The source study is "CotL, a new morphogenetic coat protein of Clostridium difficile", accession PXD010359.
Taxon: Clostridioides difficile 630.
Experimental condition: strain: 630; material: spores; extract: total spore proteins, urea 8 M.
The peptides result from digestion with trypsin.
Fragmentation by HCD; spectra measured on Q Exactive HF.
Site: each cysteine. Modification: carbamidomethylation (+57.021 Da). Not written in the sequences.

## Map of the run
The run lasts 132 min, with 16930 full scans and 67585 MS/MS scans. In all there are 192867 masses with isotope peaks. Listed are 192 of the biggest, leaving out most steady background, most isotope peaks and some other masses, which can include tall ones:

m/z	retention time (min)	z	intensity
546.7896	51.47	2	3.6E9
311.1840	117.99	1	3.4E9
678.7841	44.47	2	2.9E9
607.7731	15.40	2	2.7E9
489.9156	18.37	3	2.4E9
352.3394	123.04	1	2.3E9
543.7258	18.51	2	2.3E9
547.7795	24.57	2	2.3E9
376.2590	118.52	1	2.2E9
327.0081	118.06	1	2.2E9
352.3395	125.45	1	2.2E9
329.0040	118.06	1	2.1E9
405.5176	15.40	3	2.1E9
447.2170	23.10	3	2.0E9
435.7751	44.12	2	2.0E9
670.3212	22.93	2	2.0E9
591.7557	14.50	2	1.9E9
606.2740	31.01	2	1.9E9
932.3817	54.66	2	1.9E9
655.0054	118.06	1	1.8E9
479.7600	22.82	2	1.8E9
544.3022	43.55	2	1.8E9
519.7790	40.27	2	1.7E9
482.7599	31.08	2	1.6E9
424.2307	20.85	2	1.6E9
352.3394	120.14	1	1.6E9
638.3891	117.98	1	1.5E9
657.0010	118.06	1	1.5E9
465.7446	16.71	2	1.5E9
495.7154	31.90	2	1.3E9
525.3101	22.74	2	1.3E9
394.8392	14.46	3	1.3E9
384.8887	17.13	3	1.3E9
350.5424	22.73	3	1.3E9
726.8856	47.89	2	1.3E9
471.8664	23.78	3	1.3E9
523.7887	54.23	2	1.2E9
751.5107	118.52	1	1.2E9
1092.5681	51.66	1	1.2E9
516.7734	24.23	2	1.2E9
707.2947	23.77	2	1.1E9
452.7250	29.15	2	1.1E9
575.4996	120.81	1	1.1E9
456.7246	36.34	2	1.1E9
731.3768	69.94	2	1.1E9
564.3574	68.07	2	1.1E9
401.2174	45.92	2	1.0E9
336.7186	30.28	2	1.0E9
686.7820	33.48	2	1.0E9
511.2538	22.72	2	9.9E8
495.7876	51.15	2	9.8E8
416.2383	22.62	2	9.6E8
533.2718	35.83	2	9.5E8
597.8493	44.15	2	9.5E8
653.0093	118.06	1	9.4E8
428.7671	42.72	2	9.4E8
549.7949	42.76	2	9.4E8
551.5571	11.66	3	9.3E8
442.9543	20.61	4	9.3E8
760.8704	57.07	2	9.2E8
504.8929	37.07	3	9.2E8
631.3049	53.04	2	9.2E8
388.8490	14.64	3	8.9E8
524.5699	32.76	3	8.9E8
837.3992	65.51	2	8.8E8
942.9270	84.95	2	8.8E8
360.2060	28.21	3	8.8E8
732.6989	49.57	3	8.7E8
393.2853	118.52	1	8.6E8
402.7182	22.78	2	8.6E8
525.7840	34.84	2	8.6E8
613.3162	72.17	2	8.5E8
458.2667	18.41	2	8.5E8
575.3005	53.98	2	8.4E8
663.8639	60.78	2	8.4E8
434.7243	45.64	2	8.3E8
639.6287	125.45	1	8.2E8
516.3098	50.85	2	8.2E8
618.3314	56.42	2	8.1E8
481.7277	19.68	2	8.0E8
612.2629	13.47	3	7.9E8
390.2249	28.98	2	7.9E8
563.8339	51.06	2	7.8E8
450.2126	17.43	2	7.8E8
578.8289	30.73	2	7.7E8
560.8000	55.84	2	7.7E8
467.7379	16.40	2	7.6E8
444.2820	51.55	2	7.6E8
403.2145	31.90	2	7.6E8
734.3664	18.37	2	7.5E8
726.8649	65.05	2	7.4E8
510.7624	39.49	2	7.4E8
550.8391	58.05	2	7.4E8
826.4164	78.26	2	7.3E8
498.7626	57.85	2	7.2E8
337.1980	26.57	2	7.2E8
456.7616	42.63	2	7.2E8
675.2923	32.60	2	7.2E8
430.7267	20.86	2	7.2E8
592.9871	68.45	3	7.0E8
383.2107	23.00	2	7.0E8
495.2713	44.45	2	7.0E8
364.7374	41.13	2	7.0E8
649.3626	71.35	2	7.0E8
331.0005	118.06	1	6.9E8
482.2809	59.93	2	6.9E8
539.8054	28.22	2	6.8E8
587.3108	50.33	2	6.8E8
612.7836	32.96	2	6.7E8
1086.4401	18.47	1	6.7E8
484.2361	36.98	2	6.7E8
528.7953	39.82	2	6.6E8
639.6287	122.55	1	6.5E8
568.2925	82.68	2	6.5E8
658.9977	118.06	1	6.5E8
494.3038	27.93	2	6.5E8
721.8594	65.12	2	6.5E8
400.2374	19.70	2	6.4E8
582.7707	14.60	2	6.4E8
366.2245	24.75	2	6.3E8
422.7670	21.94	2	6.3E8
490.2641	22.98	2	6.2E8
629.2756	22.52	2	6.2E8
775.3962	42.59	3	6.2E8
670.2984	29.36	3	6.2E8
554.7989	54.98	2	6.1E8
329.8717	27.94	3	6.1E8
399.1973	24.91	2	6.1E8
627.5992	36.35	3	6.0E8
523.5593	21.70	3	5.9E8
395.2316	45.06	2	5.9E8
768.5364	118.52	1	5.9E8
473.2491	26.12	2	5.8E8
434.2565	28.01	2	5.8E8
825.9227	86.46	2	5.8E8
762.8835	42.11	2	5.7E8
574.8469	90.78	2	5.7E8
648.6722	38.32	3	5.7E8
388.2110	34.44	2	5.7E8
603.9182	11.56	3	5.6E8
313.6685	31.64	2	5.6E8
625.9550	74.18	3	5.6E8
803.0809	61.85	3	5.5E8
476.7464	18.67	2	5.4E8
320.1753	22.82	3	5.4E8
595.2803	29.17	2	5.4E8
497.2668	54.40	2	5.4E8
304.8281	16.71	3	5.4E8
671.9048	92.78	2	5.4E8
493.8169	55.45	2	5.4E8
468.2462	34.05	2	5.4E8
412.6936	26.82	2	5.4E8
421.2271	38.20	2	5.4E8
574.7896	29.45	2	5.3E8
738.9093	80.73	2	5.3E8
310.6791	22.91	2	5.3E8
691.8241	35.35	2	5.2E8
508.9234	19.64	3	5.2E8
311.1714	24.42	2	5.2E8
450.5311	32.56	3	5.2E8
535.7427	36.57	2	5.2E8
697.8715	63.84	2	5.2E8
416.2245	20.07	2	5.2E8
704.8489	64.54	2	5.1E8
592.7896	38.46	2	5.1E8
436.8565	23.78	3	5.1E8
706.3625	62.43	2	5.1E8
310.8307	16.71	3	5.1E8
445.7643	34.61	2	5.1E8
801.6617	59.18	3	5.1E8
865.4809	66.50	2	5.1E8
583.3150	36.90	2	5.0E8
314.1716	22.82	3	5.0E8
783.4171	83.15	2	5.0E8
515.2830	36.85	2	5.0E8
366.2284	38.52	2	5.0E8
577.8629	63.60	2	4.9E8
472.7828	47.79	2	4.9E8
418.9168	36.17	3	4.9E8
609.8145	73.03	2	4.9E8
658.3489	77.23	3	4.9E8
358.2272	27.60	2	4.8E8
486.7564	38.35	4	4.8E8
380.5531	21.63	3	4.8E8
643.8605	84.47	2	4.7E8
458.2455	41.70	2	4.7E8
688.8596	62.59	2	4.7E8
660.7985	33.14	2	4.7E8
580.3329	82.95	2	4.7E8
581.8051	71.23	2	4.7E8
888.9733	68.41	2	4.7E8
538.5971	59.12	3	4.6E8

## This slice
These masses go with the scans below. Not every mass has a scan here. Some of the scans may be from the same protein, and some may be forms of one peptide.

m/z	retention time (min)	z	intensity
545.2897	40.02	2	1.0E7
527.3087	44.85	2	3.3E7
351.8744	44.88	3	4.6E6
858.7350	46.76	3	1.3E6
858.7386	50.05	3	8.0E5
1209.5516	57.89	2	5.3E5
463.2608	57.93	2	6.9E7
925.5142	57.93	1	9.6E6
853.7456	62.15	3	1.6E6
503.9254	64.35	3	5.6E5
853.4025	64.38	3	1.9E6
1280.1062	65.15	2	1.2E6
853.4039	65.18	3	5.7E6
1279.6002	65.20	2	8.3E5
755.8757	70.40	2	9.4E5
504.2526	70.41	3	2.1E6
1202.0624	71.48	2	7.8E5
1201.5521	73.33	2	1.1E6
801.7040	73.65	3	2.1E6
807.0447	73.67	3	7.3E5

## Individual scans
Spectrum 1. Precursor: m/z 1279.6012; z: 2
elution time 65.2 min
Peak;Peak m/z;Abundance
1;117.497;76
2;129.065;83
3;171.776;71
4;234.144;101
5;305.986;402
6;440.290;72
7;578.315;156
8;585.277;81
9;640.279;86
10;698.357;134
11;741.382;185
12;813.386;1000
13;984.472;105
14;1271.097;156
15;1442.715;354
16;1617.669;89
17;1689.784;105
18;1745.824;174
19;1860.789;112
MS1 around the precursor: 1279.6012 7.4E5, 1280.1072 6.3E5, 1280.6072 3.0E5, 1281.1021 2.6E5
Annotation: [(234.144, "y2 +SK"), (578.315, "y6"), (741.382, "y7 +Y"), (1745.824, "y17"), (585.277, "b5"), (698.357, "b6 +I"), (813.386, "b7 +N(deam)"), (1689.784, "b16"), (1271.097, "prec-NH3++")]
ID: RENANIN(deam)GNTAMGTMLQYGSTVSK (prob. 90%)

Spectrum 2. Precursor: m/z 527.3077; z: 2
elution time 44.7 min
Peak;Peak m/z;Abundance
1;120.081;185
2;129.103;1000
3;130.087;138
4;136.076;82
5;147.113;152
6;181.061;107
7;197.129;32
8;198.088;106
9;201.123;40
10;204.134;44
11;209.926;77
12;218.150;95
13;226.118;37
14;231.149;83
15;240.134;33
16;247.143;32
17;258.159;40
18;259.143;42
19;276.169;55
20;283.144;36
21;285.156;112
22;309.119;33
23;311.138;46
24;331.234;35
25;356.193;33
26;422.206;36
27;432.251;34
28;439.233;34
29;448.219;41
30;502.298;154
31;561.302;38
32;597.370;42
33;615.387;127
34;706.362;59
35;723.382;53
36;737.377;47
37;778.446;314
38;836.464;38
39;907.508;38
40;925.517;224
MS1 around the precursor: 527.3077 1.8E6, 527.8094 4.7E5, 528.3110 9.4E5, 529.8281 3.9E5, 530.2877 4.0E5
Annotation: [(147.113, "y1 +K"), (218.150, "y2 +A"), (331.234, "y3 +L"), (502.298, "y5 +GN"), (615.387, "y6 +I"), (778.446, "y7 +Y"), (925.517, "y8 +F"), (276.169, "b2 +KF"), (439.233, "b3 +Y"), (723.382, "b6 +IGN"), (836.464, "b7 +L"), (907.508, "b8 +A"), (129.103, "y1-H2O"), (130.087, "y1-NH3"), (201.123, "y2-NH3"), (258.159, "b2-H2O"), (259.143, "b2-NH3"), (422.206, "b3-NH3"), (706.362, "b6-NH3"), (283.144, "internal FY-CO"), (285.156, "internal IGN"), (311.138, "internal FY"), (356.193, "internal GNLA"), (448.219, "internal YIGN"), (120.081, "F immonium"), (136.076, "Y immonium")]
ID: KFYIGNLAK (prob. 99%)

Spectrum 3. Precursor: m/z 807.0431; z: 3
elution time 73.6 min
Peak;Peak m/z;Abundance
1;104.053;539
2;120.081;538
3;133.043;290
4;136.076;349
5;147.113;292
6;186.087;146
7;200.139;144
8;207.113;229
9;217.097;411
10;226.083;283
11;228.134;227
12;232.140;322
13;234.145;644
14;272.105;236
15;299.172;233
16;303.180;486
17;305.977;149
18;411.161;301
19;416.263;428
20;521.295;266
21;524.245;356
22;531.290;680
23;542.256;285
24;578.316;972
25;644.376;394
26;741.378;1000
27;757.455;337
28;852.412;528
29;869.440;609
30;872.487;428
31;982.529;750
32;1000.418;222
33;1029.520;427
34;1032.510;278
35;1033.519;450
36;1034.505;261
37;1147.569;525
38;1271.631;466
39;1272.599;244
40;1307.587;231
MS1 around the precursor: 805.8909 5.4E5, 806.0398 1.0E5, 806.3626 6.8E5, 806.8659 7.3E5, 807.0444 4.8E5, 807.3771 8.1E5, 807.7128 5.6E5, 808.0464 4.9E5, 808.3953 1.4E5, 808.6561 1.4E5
Annotation: [(147.113, "y1 +K"), (234.145, "y2 +S"), (521.295, "y5 +STV"), (578.316, "y6 +G"), (741.378, "y7 +Y"), (869.440, "y8 +Q"), (982.529, "y9 +L"), (1271.631, "y12 +GTM"), (542.256, "b5"), (852.412, "y8-NH3"), (226.083, "b2-H2O"), (411.161, "b4-H2O"), (524.245, "b5-H2O"), (186.087, "internal NA"), (200.139, "internal NI-CO"), (228.134, "internal NI"), (299.172, "internal ANI"), (104.053, "M immonium"), (136.076, "Y immonium")]
ID: ENANINGNTAM(ox)GTMLQYGSTVSK with an M+2 precursor (prob. 85%)

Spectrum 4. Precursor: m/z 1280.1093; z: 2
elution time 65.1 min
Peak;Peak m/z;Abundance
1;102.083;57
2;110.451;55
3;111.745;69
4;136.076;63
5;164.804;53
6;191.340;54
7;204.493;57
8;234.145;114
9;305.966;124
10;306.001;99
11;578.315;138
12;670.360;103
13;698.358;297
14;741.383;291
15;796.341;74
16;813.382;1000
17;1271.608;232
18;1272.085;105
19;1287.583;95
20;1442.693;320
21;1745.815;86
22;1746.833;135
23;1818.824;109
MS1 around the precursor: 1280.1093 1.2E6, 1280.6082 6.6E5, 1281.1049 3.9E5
Annotation: [(234.145, "y2 +SK"), (578.315, "y6"), (741.383, "y7 +Y"), (1271.608, "y12"), (1745.815, "y17"), (698.358, "b6"), (813.382, "b7 +N(deam)"), (1287.583, "b12"), (670.360, "a6"), (136.076, "Y immonium"), (1746.833, "y17 M+1")]
ID: RENANIN(deam)GNTAMGTMLQYGSTVSK with an M+1 precursor (prob. 90%)

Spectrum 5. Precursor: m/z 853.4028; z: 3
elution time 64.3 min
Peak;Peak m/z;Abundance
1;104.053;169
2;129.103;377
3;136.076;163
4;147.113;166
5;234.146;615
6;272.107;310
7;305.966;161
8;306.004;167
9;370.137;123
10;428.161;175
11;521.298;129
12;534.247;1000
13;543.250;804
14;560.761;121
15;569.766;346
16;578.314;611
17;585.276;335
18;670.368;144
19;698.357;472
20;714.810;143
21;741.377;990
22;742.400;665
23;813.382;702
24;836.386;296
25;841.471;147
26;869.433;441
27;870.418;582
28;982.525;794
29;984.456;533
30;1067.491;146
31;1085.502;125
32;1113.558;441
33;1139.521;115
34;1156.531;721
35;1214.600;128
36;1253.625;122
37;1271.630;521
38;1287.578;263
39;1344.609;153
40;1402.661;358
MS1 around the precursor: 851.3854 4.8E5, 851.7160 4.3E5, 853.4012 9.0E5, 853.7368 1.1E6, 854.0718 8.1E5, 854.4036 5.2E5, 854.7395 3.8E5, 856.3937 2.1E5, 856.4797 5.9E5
The same neutral mass as scan 1, at another charge. The peaks in common include scan 1's b5, b6, b7, y2, y6 and y7.
Annotation: [(147.113, "y1 +K"), (234.146, "y2 +S"), (521.298, "y5 +STV"), (578.314, "y6 +G"), (741.377, "y7 +Y"), (869.433, "y8 +Q"), (982.525, "y9 +L"), (1113.558, "y10 +M"), (1214.600, "y11 +T"), (1271.630, "y12 +G"), (1402.661, "y13 +M"), (585.276, "b5"), (698.357, "b6 +I"), (813.382, "b7 +N(deam)"), (870.418, "b8 +G"), (984.456, "b9 +N"), (1085.502, "b10 +T"), (543.250, "b10++"), (1156.531, "b11 +A"), (1287.578, "b12 +M"), (1344.609, "b13 +G"), (129.103, "y1-H2O"), (1253.625, "y12-H2O"), (1067.491, "b10-H2O"), (534.247, "b10-H2O++"), (1139.521, "b11-NH3"), (569.766, "b11-H2O++"), (714.810, "b14-NH3++"), (836.386, "b16-H2O++"), (104.053, "M immonium"), (136.076, "Y immonium")]
ID: RENANIN(deam)GNTAMGTMLQYGSTVSK (prob. 99%)

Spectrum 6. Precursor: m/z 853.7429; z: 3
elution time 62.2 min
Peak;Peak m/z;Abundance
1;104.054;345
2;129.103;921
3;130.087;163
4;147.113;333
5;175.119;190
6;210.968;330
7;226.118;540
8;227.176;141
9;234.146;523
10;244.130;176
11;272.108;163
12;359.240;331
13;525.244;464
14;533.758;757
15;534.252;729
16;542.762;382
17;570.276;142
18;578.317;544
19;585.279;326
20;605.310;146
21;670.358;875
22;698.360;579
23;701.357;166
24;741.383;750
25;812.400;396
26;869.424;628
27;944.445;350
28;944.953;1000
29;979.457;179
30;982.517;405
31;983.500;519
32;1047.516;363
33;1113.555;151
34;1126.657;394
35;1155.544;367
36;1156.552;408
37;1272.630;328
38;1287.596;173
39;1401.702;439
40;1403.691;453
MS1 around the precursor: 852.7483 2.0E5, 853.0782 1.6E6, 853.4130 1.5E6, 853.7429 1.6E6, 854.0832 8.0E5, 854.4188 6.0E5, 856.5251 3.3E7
Annotation: [(147.113, "y1 +K"), (234.146, "y2 +S"), (578.317, "y6"), (741.383, "y7 +Y"), (982.517, "y9 +LQ"), (1113.555, "y10 +M"), (585.279, "b5"), (698.360, "b6 +I"), (812.400, "b7 +N"), (869.424, "b8 +G"), (542.762, "b10++ +NT"), (1155.544, "b11 +A"), (129.103, "y1-H2O"), (130.087, "y1-NH3"), (533.758, "b10-H2O++"), (534.252, "b10-NH3++"), (104.054, "M immonium"), (1156.552, "b11 M+1")]
ID: RENANINGNTAMGTMLQYGSTVSK with an M+2 precursor (prob. 95%)

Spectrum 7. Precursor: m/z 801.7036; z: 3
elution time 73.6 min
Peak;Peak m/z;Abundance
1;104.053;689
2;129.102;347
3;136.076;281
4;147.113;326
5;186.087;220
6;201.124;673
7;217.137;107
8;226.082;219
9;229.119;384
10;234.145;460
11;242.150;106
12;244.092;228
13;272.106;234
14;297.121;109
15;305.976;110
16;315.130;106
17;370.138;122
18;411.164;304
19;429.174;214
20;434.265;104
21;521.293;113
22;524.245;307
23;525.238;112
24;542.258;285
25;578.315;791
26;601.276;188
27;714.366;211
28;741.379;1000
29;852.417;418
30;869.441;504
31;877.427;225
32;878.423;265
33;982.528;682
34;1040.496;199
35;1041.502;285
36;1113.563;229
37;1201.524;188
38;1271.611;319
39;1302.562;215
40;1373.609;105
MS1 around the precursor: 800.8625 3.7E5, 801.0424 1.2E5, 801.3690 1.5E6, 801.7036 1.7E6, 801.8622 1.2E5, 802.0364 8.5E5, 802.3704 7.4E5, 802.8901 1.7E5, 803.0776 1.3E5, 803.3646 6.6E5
Annotation: [(147.113, "y1 +K"), (234.145, "y2 +S"), (434.265, "y4 +TV"), (521.293, "y5 +S"), (578.315, "y6 +G"), (741.379, "y7 +Y"), (869.441, "y8 +Q"), (982.528, "y9 +L"), (1113.563, "y10 +M"), (244.092, "b2 +EN"), (315.130, "b3 +A"), (429.174, "b4 +N"), (542.258, "b5 +I"), (129.102, "y1-H2O"), (852.417, "y8-NH3"), (226.082, "b2-H2O"), (297.121, "b3-H2O"), (411.164, "b4-H2O"), (524.245, "b5-H2O"), (186.087, "internal NA"), (201.124, "internal TV"), (229.119, "internal IN(deam)"), (242.150, "internal LQ"), (104.053, "M immonium"), (136.076, "Y immonium")]
ID: ENANIN(deam)GNTAMGTMLQYGSTVSK with an M+1 precursor (prob. 65%); or ENANINGN(deam)TAMGTMLQYGSTVSK with an M+1 precursor (prob. 20%)

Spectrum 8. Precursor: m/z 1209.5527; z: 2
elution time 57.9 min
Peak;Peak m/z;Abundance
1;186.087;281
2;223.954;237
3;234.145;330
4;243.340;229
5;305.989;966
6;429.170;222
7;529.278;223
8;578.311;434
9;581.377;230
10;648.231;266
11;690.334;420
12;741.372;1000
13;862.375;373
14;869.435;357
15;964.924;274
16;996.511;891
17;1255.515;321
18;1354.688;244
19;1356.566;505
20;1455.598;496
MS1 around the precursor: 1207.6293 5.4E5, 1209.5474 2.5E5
Annotation: [(234.145, "y2 +SK"), (578.311, "y6"), (741.372, "y7 +Y"), (869.435, "y8 +Q"), (429.170, "b4")]
ID: ENANIN(deam)GNTAM(ox)GTMLQYGSTVSK (prob. 40%); or ENANINGNTAM(ox)GTMLQYGSTVSK with an M+1 precursor (prob. 10%); or ENANINGN(deam)TAM(ox)GTMLQYGSTVSK (prob. 10%)
Deamidation and a 13C precursor both add about 1 Da.

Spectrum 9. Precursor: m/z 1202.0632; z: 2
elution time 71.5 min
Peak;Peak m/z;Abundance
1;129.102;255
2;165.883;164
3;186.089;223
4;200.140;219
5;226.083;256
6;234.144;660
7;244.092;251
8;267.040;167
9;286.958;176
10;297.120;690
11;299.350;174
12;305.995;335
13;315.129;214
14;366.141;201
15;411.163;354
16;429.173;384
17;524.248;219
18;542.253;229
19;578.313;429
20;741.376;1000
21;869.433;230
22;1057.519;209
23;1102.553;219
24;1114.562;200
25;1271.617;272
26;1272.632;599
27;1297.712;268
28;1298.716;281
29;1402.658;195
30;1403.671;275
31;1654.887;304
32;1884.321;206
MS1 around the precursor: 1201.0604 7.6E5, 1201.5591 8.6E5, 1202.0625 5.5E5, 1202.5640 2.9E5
Annotation: [(234.144, "y2 +SK"), (578.313, "y6"), (741.376, "y7 +Y"), (869.433, "y8 +Q"), (1271.617, "y12"), (1402.658, "y13 +M"), (244.092, "b2 +EN"), (315.129, "b3 +A"), (429.173, "b4 +N"), (542.253, "b5 +I"), (129.102, "y1-H2O"), (226.083, "b2-H2O"), (297.120, "b3-H2O"), (411.163, "b4-H2O"), (524.248, "b5-H2O"), (186.089, "internal NA"), (1403.671, "y13 M+1")]
ID: ENANINGNTAMGTMLQYGSTVSK with an M+2 precursor (prob. 85%)

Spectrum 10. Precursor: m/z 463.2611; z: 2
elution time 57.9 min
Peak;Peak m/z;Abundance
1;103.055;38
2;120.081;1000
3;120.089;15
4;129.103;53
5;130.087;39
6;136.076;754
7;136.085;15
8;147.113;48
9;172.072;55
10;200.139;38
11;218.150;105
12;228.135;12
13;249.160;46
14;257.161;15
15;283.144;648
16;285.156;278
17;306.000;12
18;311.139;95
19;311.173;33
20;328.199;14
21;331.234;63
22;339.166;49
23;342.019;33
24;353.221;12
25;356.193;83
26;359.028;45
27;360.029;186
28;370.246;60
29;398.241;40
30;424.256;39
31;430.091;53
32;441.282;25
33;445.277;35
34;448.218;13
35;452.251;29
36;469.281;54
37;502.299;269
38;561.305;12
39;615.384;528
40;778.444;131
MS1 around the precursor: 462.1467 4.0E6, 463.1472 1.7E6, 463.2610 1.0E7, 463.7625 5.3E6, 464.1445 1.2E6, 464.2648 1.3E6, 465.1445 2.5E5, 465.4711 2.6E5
Relative to scan 2, this peptide measures about 128.09 Da lighter. The peaks in common include scan 2's y1, y2, y3, y5, y6 and y7. Moved by the same mass: scan 2's b3 to 311.139 (b2 here).
Annotation: [(147.113, "y1 +K"), (218.150, "y2 +A"), (331.234, "y3 +L"), (445.277, "y4 +N"), (502.299, "y5 +G"), (615.384, "y6 +I"), (778.444, "y7 +Y"), (311.139, "b2 +FY"), (129.103, "y1-H2O"), (130.087, "y1-NH3"), (200.139, "y2-H2O"), (283.144, "a2"), (172.072, "internal GN"), (228.135, "internal NL"), (285.156, "internal IGN"), (356.193, "internal GNLA"), (398.241, "internal IGNL"), (448.218, "internal YIGN"), (120.081, "F immonium"), (136.076, "Y immonium")]
ID: FYIGNLAK (prob. 99%)

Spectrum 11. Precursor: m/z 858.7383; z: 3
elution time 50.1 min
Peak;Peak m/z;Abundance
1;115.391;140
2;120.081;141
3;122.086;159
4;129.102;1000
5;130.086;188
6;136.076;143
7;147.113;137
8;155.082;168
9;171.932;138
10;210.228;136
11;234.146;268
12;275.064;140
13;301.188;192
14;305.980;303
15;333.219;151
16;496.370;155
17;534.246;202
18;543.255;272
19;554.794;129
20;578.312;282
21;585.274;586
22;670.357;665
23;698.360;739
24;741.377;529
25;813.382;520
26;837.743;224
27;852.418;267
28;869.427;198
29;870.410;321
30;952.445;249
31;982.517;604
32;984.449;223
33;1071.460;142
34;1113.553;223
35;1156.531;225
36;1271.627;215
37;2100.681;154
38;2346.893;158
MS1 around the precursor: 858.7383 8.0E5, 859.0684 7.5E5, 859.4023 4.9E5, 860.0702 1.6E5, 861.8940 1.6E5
Relative to scan 1, this peptide measures about 16.01 Da heavier. Shared peaks include scan 1's b5, b6, b7, y2, y6 and y7.
Annotation: [(147.113, "y1 +K"), (234.146, "y2 +S"), (333.219, "y3 +V"), (578.312, "y6 +GST"), (741.377, "y7 +Y"), (869.427, "y8 +Q"), (982.517, "y9 +L"), (1113.553, "y10 +M"), (1271.627, "y12 +GT"), (585.274, "b5"), (698.360, "b6 +I"), (813.382, "b7 +N(deam)"), (870.410, "b8 +G"), (984.449, "b9 +N"), (543.255, "b10++ +T"), (1156.531, "b11 +A"), (129.102, "y1-H2O"), (130.086, "y1-NH3"), (852.418, "y8-NH3"), (534.246, "b10-H2O++"), (136.076, "Y immonium")]
ID: RENANIN(deam)GNTAM(ox)GTMLQYGSTVSK (prob. 99%)

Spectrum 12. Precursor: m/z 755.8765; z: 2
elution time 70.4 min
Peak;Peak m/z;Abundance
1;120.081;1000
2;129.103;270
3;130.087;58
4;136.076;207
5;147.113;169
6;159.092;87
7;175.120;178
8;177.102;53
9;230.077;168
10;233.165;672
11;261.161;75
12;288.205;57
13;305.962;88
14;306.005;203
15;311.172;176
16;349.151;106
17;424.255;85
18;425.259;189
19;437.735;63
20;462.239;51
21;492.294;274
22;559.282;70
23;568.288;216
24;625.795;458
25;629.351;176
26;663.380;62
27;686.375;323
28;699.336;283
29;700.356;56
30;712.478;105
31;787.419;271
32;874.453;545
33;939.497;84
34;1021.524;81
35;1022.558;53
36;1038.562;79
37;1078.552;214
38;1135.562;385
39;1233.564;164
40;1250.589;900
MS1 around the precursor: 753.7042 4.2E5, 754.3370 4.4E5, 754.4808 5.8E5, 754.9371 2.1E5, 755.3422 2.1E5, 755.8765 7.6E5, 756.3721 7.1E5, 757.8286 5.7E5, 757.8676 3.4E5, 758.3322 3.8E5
Annotation: [(175.120, "y1 +R"), (288.205, "y2 +L"), (492.294, "y4 +GF"), (629.351, "y5 +H"), (686.375, "y6 +G"), (787.419, "y7 +T"), (874.453, "y8 +S"), (437.735, "y8++"), (1021.524, "y9 +F"), (1078.552, "y10 +G"), (1135.562, "y11 +G"), (568.288, "y11++"), (1250.589, "y12 +N(deam)"), (625.795, "y12++"), (699.336, "y13++ +F"), (261.161, "b2 +LF"), (559.282, "y11-H2O++"), (1233.564, "y12-NH3"), (233.165, "a2"), (230.077, "internal N(deam)GG"), (349.151, "internal GGFS"), (120.081, "F immonium")]
ID: LFN(deam)GGFSTGHGFLR (prob. 90%)

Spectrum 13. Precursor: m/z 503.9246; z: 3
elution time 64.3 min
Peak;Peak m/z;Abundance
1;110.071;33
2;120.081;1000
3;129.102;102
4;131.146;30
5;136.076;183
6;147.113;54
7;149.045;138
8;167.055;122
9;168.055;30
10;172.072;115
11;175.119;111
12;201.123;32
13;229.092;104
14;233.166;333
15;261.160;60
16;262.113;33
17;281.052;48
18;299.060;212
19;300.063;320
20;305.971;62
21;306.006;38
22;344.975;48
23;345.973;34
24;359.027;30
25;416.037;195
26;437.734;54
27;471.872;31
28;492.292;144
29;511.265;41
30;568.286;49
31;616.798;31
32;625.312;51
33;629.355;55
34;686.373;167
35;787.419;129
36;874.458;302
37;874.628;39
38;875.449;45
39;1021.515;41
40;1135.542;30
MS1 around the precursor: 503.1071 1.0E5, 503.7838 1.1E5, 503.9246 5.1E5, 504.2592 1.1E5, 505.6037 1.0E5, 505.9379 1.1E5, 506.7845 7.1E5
Compared with scan 12, this peptide measures about 0.99 Da lighter. The peaks in common include that scan's y4, y5, y6, y7, y8, y8++, y9 and y11++. Shifted by that mass, divided by the ion's charge: that scan's y12++ to 625.312.
Annotation: [(175.119, "y1 +R"), (492.292, "y4 +GFL"), (629.355, "y5 +H"), (686.373, "y6 +G"), (787.419, "y7 +T"), (874.458, "y8 +S"), (437.734, "y8++"), (1021.515, "y9 +F"), (511.265, "y9++"), (568.286, "y11++ +GG"), (625.312, "y12++ +N"), (261.160, "b2 +LF"), (616.798, "y12-NH3++"), (233.166, "a2"), (172.072, "internal NG"), (229.092, "internal NGG"), (110.071, "H immonium"), (120.081, "F immonium")]
ID: LFNGGFSTGHGFLR (prob. 99%)

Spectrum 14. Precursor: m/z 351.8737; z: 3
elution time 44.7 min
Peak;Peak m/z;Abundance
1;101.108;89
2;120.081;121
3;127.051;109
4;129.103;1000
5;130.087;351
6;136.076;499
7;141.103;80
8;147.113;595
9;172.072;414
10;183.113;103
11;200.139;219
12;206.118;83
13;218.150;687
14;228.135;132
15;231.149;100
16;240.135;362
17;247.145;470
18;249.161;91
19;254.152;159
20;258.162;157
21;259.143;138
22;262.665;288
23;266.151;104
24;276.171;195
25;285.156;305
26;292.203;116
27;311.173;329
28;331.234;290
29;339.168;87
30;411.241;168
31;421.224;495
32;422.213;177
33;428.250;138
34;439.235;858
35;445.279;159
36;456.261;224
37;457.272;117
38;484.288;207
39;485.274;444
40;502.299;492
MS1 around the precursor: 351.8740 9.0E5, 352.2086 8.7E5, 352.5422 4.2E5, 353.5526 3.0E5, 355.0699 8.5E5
The same neutral mass as scan 2, in a different charge state and at about the same time. Shared peaks include scan 2's b2, b3, y1, y2, y3 and y5.
Annotation: [(147.113, "y1 +K"), (218.150, "y2 +A"), (331.234, "y3 +L"), (445.279, "y4 +N"), (502.299, "y5 +G"), (276.171, "b2 +KF"), (439.235, "b3 +Y"), (129.103, "y1-H2O"), (130.087, "y1-NH3"), (200.139, "y2-H2O"), (428.250, "y4-NH3"), (485.274, "y5-NH3"), (258.162, "b2-H2O"), (259.143, "b2-NH3"), (421.224, "b3-H2O"), (101.108, "a1"), (411.241, "a3"), (172.072, "internal GN"), (228.135, "internal NL"), (285.156, "internal IGN"), (120.081, "F immonium"), (136.076, "Y immonium")]
ID: KFYIGNLAK (prob. 99%)

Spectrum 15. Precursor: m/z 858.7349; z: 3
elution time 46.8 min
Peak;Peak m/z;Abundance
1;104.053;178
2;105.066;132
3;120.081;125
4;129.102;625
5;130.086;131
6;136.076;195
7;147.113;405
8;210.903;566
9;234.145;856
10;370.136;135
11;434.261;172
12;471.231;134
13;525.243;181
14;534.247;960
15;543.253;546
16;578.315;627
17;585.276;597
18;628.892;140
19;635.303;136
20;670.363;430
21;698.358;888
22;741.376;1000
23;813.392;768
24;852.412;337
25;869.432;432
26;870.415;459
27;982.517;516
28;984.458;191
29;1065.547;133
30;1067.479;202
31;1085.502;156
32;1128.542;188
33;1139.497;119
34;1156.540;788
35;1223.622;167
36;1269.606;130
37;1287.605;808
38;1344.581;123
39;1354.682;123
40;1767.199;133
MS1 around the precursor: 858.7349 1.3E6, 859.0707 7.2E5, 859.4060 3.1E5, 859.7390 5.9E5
Same precursor as scan 11, but 3 min earlier. A modification may sit on another residue here, which would move the fragments between the two sites. Shared peaks include that scan's b10++, b11, y1, y2, y6, y7, y8 and y9.
Annotation: [(147.113, "y1 +K"), (234.145, "y2 +S"), (434.261, "y4 +TV"), (578.315, "y6 +GS"), (741.376, "y7 +Y"), (869.432, "y8 +Q"), (982.517, "y9 +L"), (1287.605, "y12 +GTM(ox)"), (471.231, "b4"), (585.276, "b5 +N"), (698.358, "b6 +I"), (813.392, "b7 +N(deam)"), (870.415, "b8 +G"), (984.458, "b9 +N"), (1085.502, "b10 +T"), (543.253, "b10++"), (1156.540, "b11 +A"), (1344.581, "b13 +MG"), (129.102, "y1-H2O"), (130.086, "y1-NH3"), (1223.622, "y12-CH4SO"), (1269.606, "y12-H2O"), (635.303, "y12-H2O++"), (852.412, "b8-H2O"), (1067.479, "b10-H2O"), (534.247, "b10-H2O++"), (1139.497, "b11-NH3"), (670.363, "a6"), (1128.542, "a11"), (104.053, "M immonium"), (136.076, "Y immonium")]
ID: RENANIN(deam)GNTAMGTM(ox)LQYGSTVSK (prob. 95%)

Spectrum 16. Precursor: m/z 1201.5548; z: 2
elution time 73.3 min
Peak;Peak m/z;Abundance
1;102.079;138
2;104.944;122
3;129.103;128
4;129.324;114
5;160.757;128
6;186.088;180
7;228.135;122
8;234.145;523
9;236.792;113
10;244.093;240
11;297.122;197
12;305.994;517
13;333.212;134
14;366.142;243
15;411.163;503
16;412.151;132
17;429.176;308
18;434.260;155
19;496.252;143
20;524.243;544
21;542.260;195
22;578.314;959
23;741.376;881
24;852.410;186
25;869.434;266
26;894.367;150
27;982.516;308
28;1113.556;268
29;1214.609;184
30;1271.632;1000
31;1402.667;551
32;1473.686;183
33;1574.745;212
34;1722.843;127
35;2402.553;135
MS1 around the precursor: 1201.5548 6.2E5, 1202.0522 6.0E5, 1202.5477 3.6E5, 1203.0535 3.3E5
Relative to scan 5, this peptide measures about 156.09 Da lighter. Recurring here: that scan's y6, y7, y8, y9, y10, y11, y12 and y13. Moved by the same mass: scan 5's b5 to 429.176 (b4 here), b6 to 542.260 (b5 here).
Annotation: [(234.145, "y2 +SK"), (333.212, "y3 +V"), (434.260, "y4 +T"), (578.314, "y6 +GS"), (741.376, "y7 +Y"), (869.434, "y8 +Q"), (982.516, "y9 +L"), (1113.556, "y10 +M"), (1214.609, "y11 +T"), (1271.632, "y12 +G"), (1402.667, "y13 +M"), (1473.686, "y14 +A"), (1574.745, "y15 +T"), (244.093, "b2 +EN"), (429.176, "b4 +AN"), (542.260, "b5 +I"), (129.103, "y1-H2O"), (852.410, "y8-NH3"), (297.122, "b3-H2O"), (411.163, "b4-H2O"), (412.151, "b4-NH3"), (524.243, "b5-H2O"), (186.088, "internal NA"), (228.135, "internal NI")]
ID: ENANIN(deam)GNTAMGTMLQYGSTVSK (prob. 60%); or ENANINGN(deam)TAMGTMLQYGSTVSK (prob. 15%); or ENANINGNTAMGTMLQYGSTVSK with an M+1 precursor (prob. 15%)
Deamidation and a 13C precursor both add about 1 Da.

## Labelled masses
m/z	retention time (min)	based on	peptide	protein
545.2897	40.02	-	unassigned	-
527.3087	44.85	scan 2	KFYIGNLAK	nrdD
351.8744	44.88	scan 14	KFYIGNLAK	nrdD
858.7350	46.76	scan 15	RENANIN(deam)GNTAMGTM(ox)LQYGSTVSK	nrdD
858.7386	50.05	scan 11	RENANIN(deam)GNTAM(ox)GTMLQYGSTVSK	nrdD
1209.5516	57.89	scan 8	ENANIN(deam)GNTAM(ox)GTMLQYGSTVSK (only a guess)	nrdD, if the peptide is right
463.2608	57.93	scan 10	FYIGNLAK	nrdD
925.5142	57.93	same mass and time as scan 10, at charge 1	FYIGNLAK	nrdD
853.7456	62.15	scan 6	RENANINGNTAMGTMLQYGSTVSK with an M+2 precursor	nrdD
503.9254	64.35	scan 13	LFNGGFSTGHGFLR	nrdD
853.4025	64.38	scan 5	RENANIN(deam)GNTAMGTMLQYGSTVSK	nrdD
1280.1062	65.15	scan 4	RENANIN(deam)GNTAMGTMLQYGSTVSK with an M+1 precursor	nrdD
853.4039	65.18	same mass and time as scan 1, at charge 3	RENANIN(deam)GNTAMGTMLQYGSTVSK	nrdD
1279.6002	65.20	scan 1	RENANIN(deam)GNTAMGTMLQYGSTVSK	nrdD
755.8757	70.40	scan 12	LFN(deam)GGFSTGHGFLR	nrdD
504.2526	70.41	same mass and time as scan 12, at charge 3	LFN(deam)GGFSTGHGFLR	nrdD
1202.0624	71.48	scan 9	ENANINGNTAMGTMLQYGSTVSK with an M+2 precursor	nrdD
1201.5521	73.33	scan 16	ENANIN(deam)GNTAMGTMLQYGSTVSK (uncertain)	nrdD
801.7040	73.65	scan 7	ENANIN(deam)GNTAMGTMLQYGSTVSK with an M+1 precursor (uncertain)	nrdD
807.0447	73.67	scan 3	ENANINGNTAM(ox)GTMLQYGSTVSK with an M+2 precursor	nrdD

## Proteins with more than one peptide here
- Scans 1, 2, 3, 4, 5, 6, 7, 9, 10, 11, 12, 13, 14, 15 and 16: 5 peptides of Anaerobic ribonucleoside triphosphate reductase (nrdD, Q18CJ6). These scans cover residues 125-148, 192-205 and 251-259 of its 783 residues. Scan 8 may belong here too.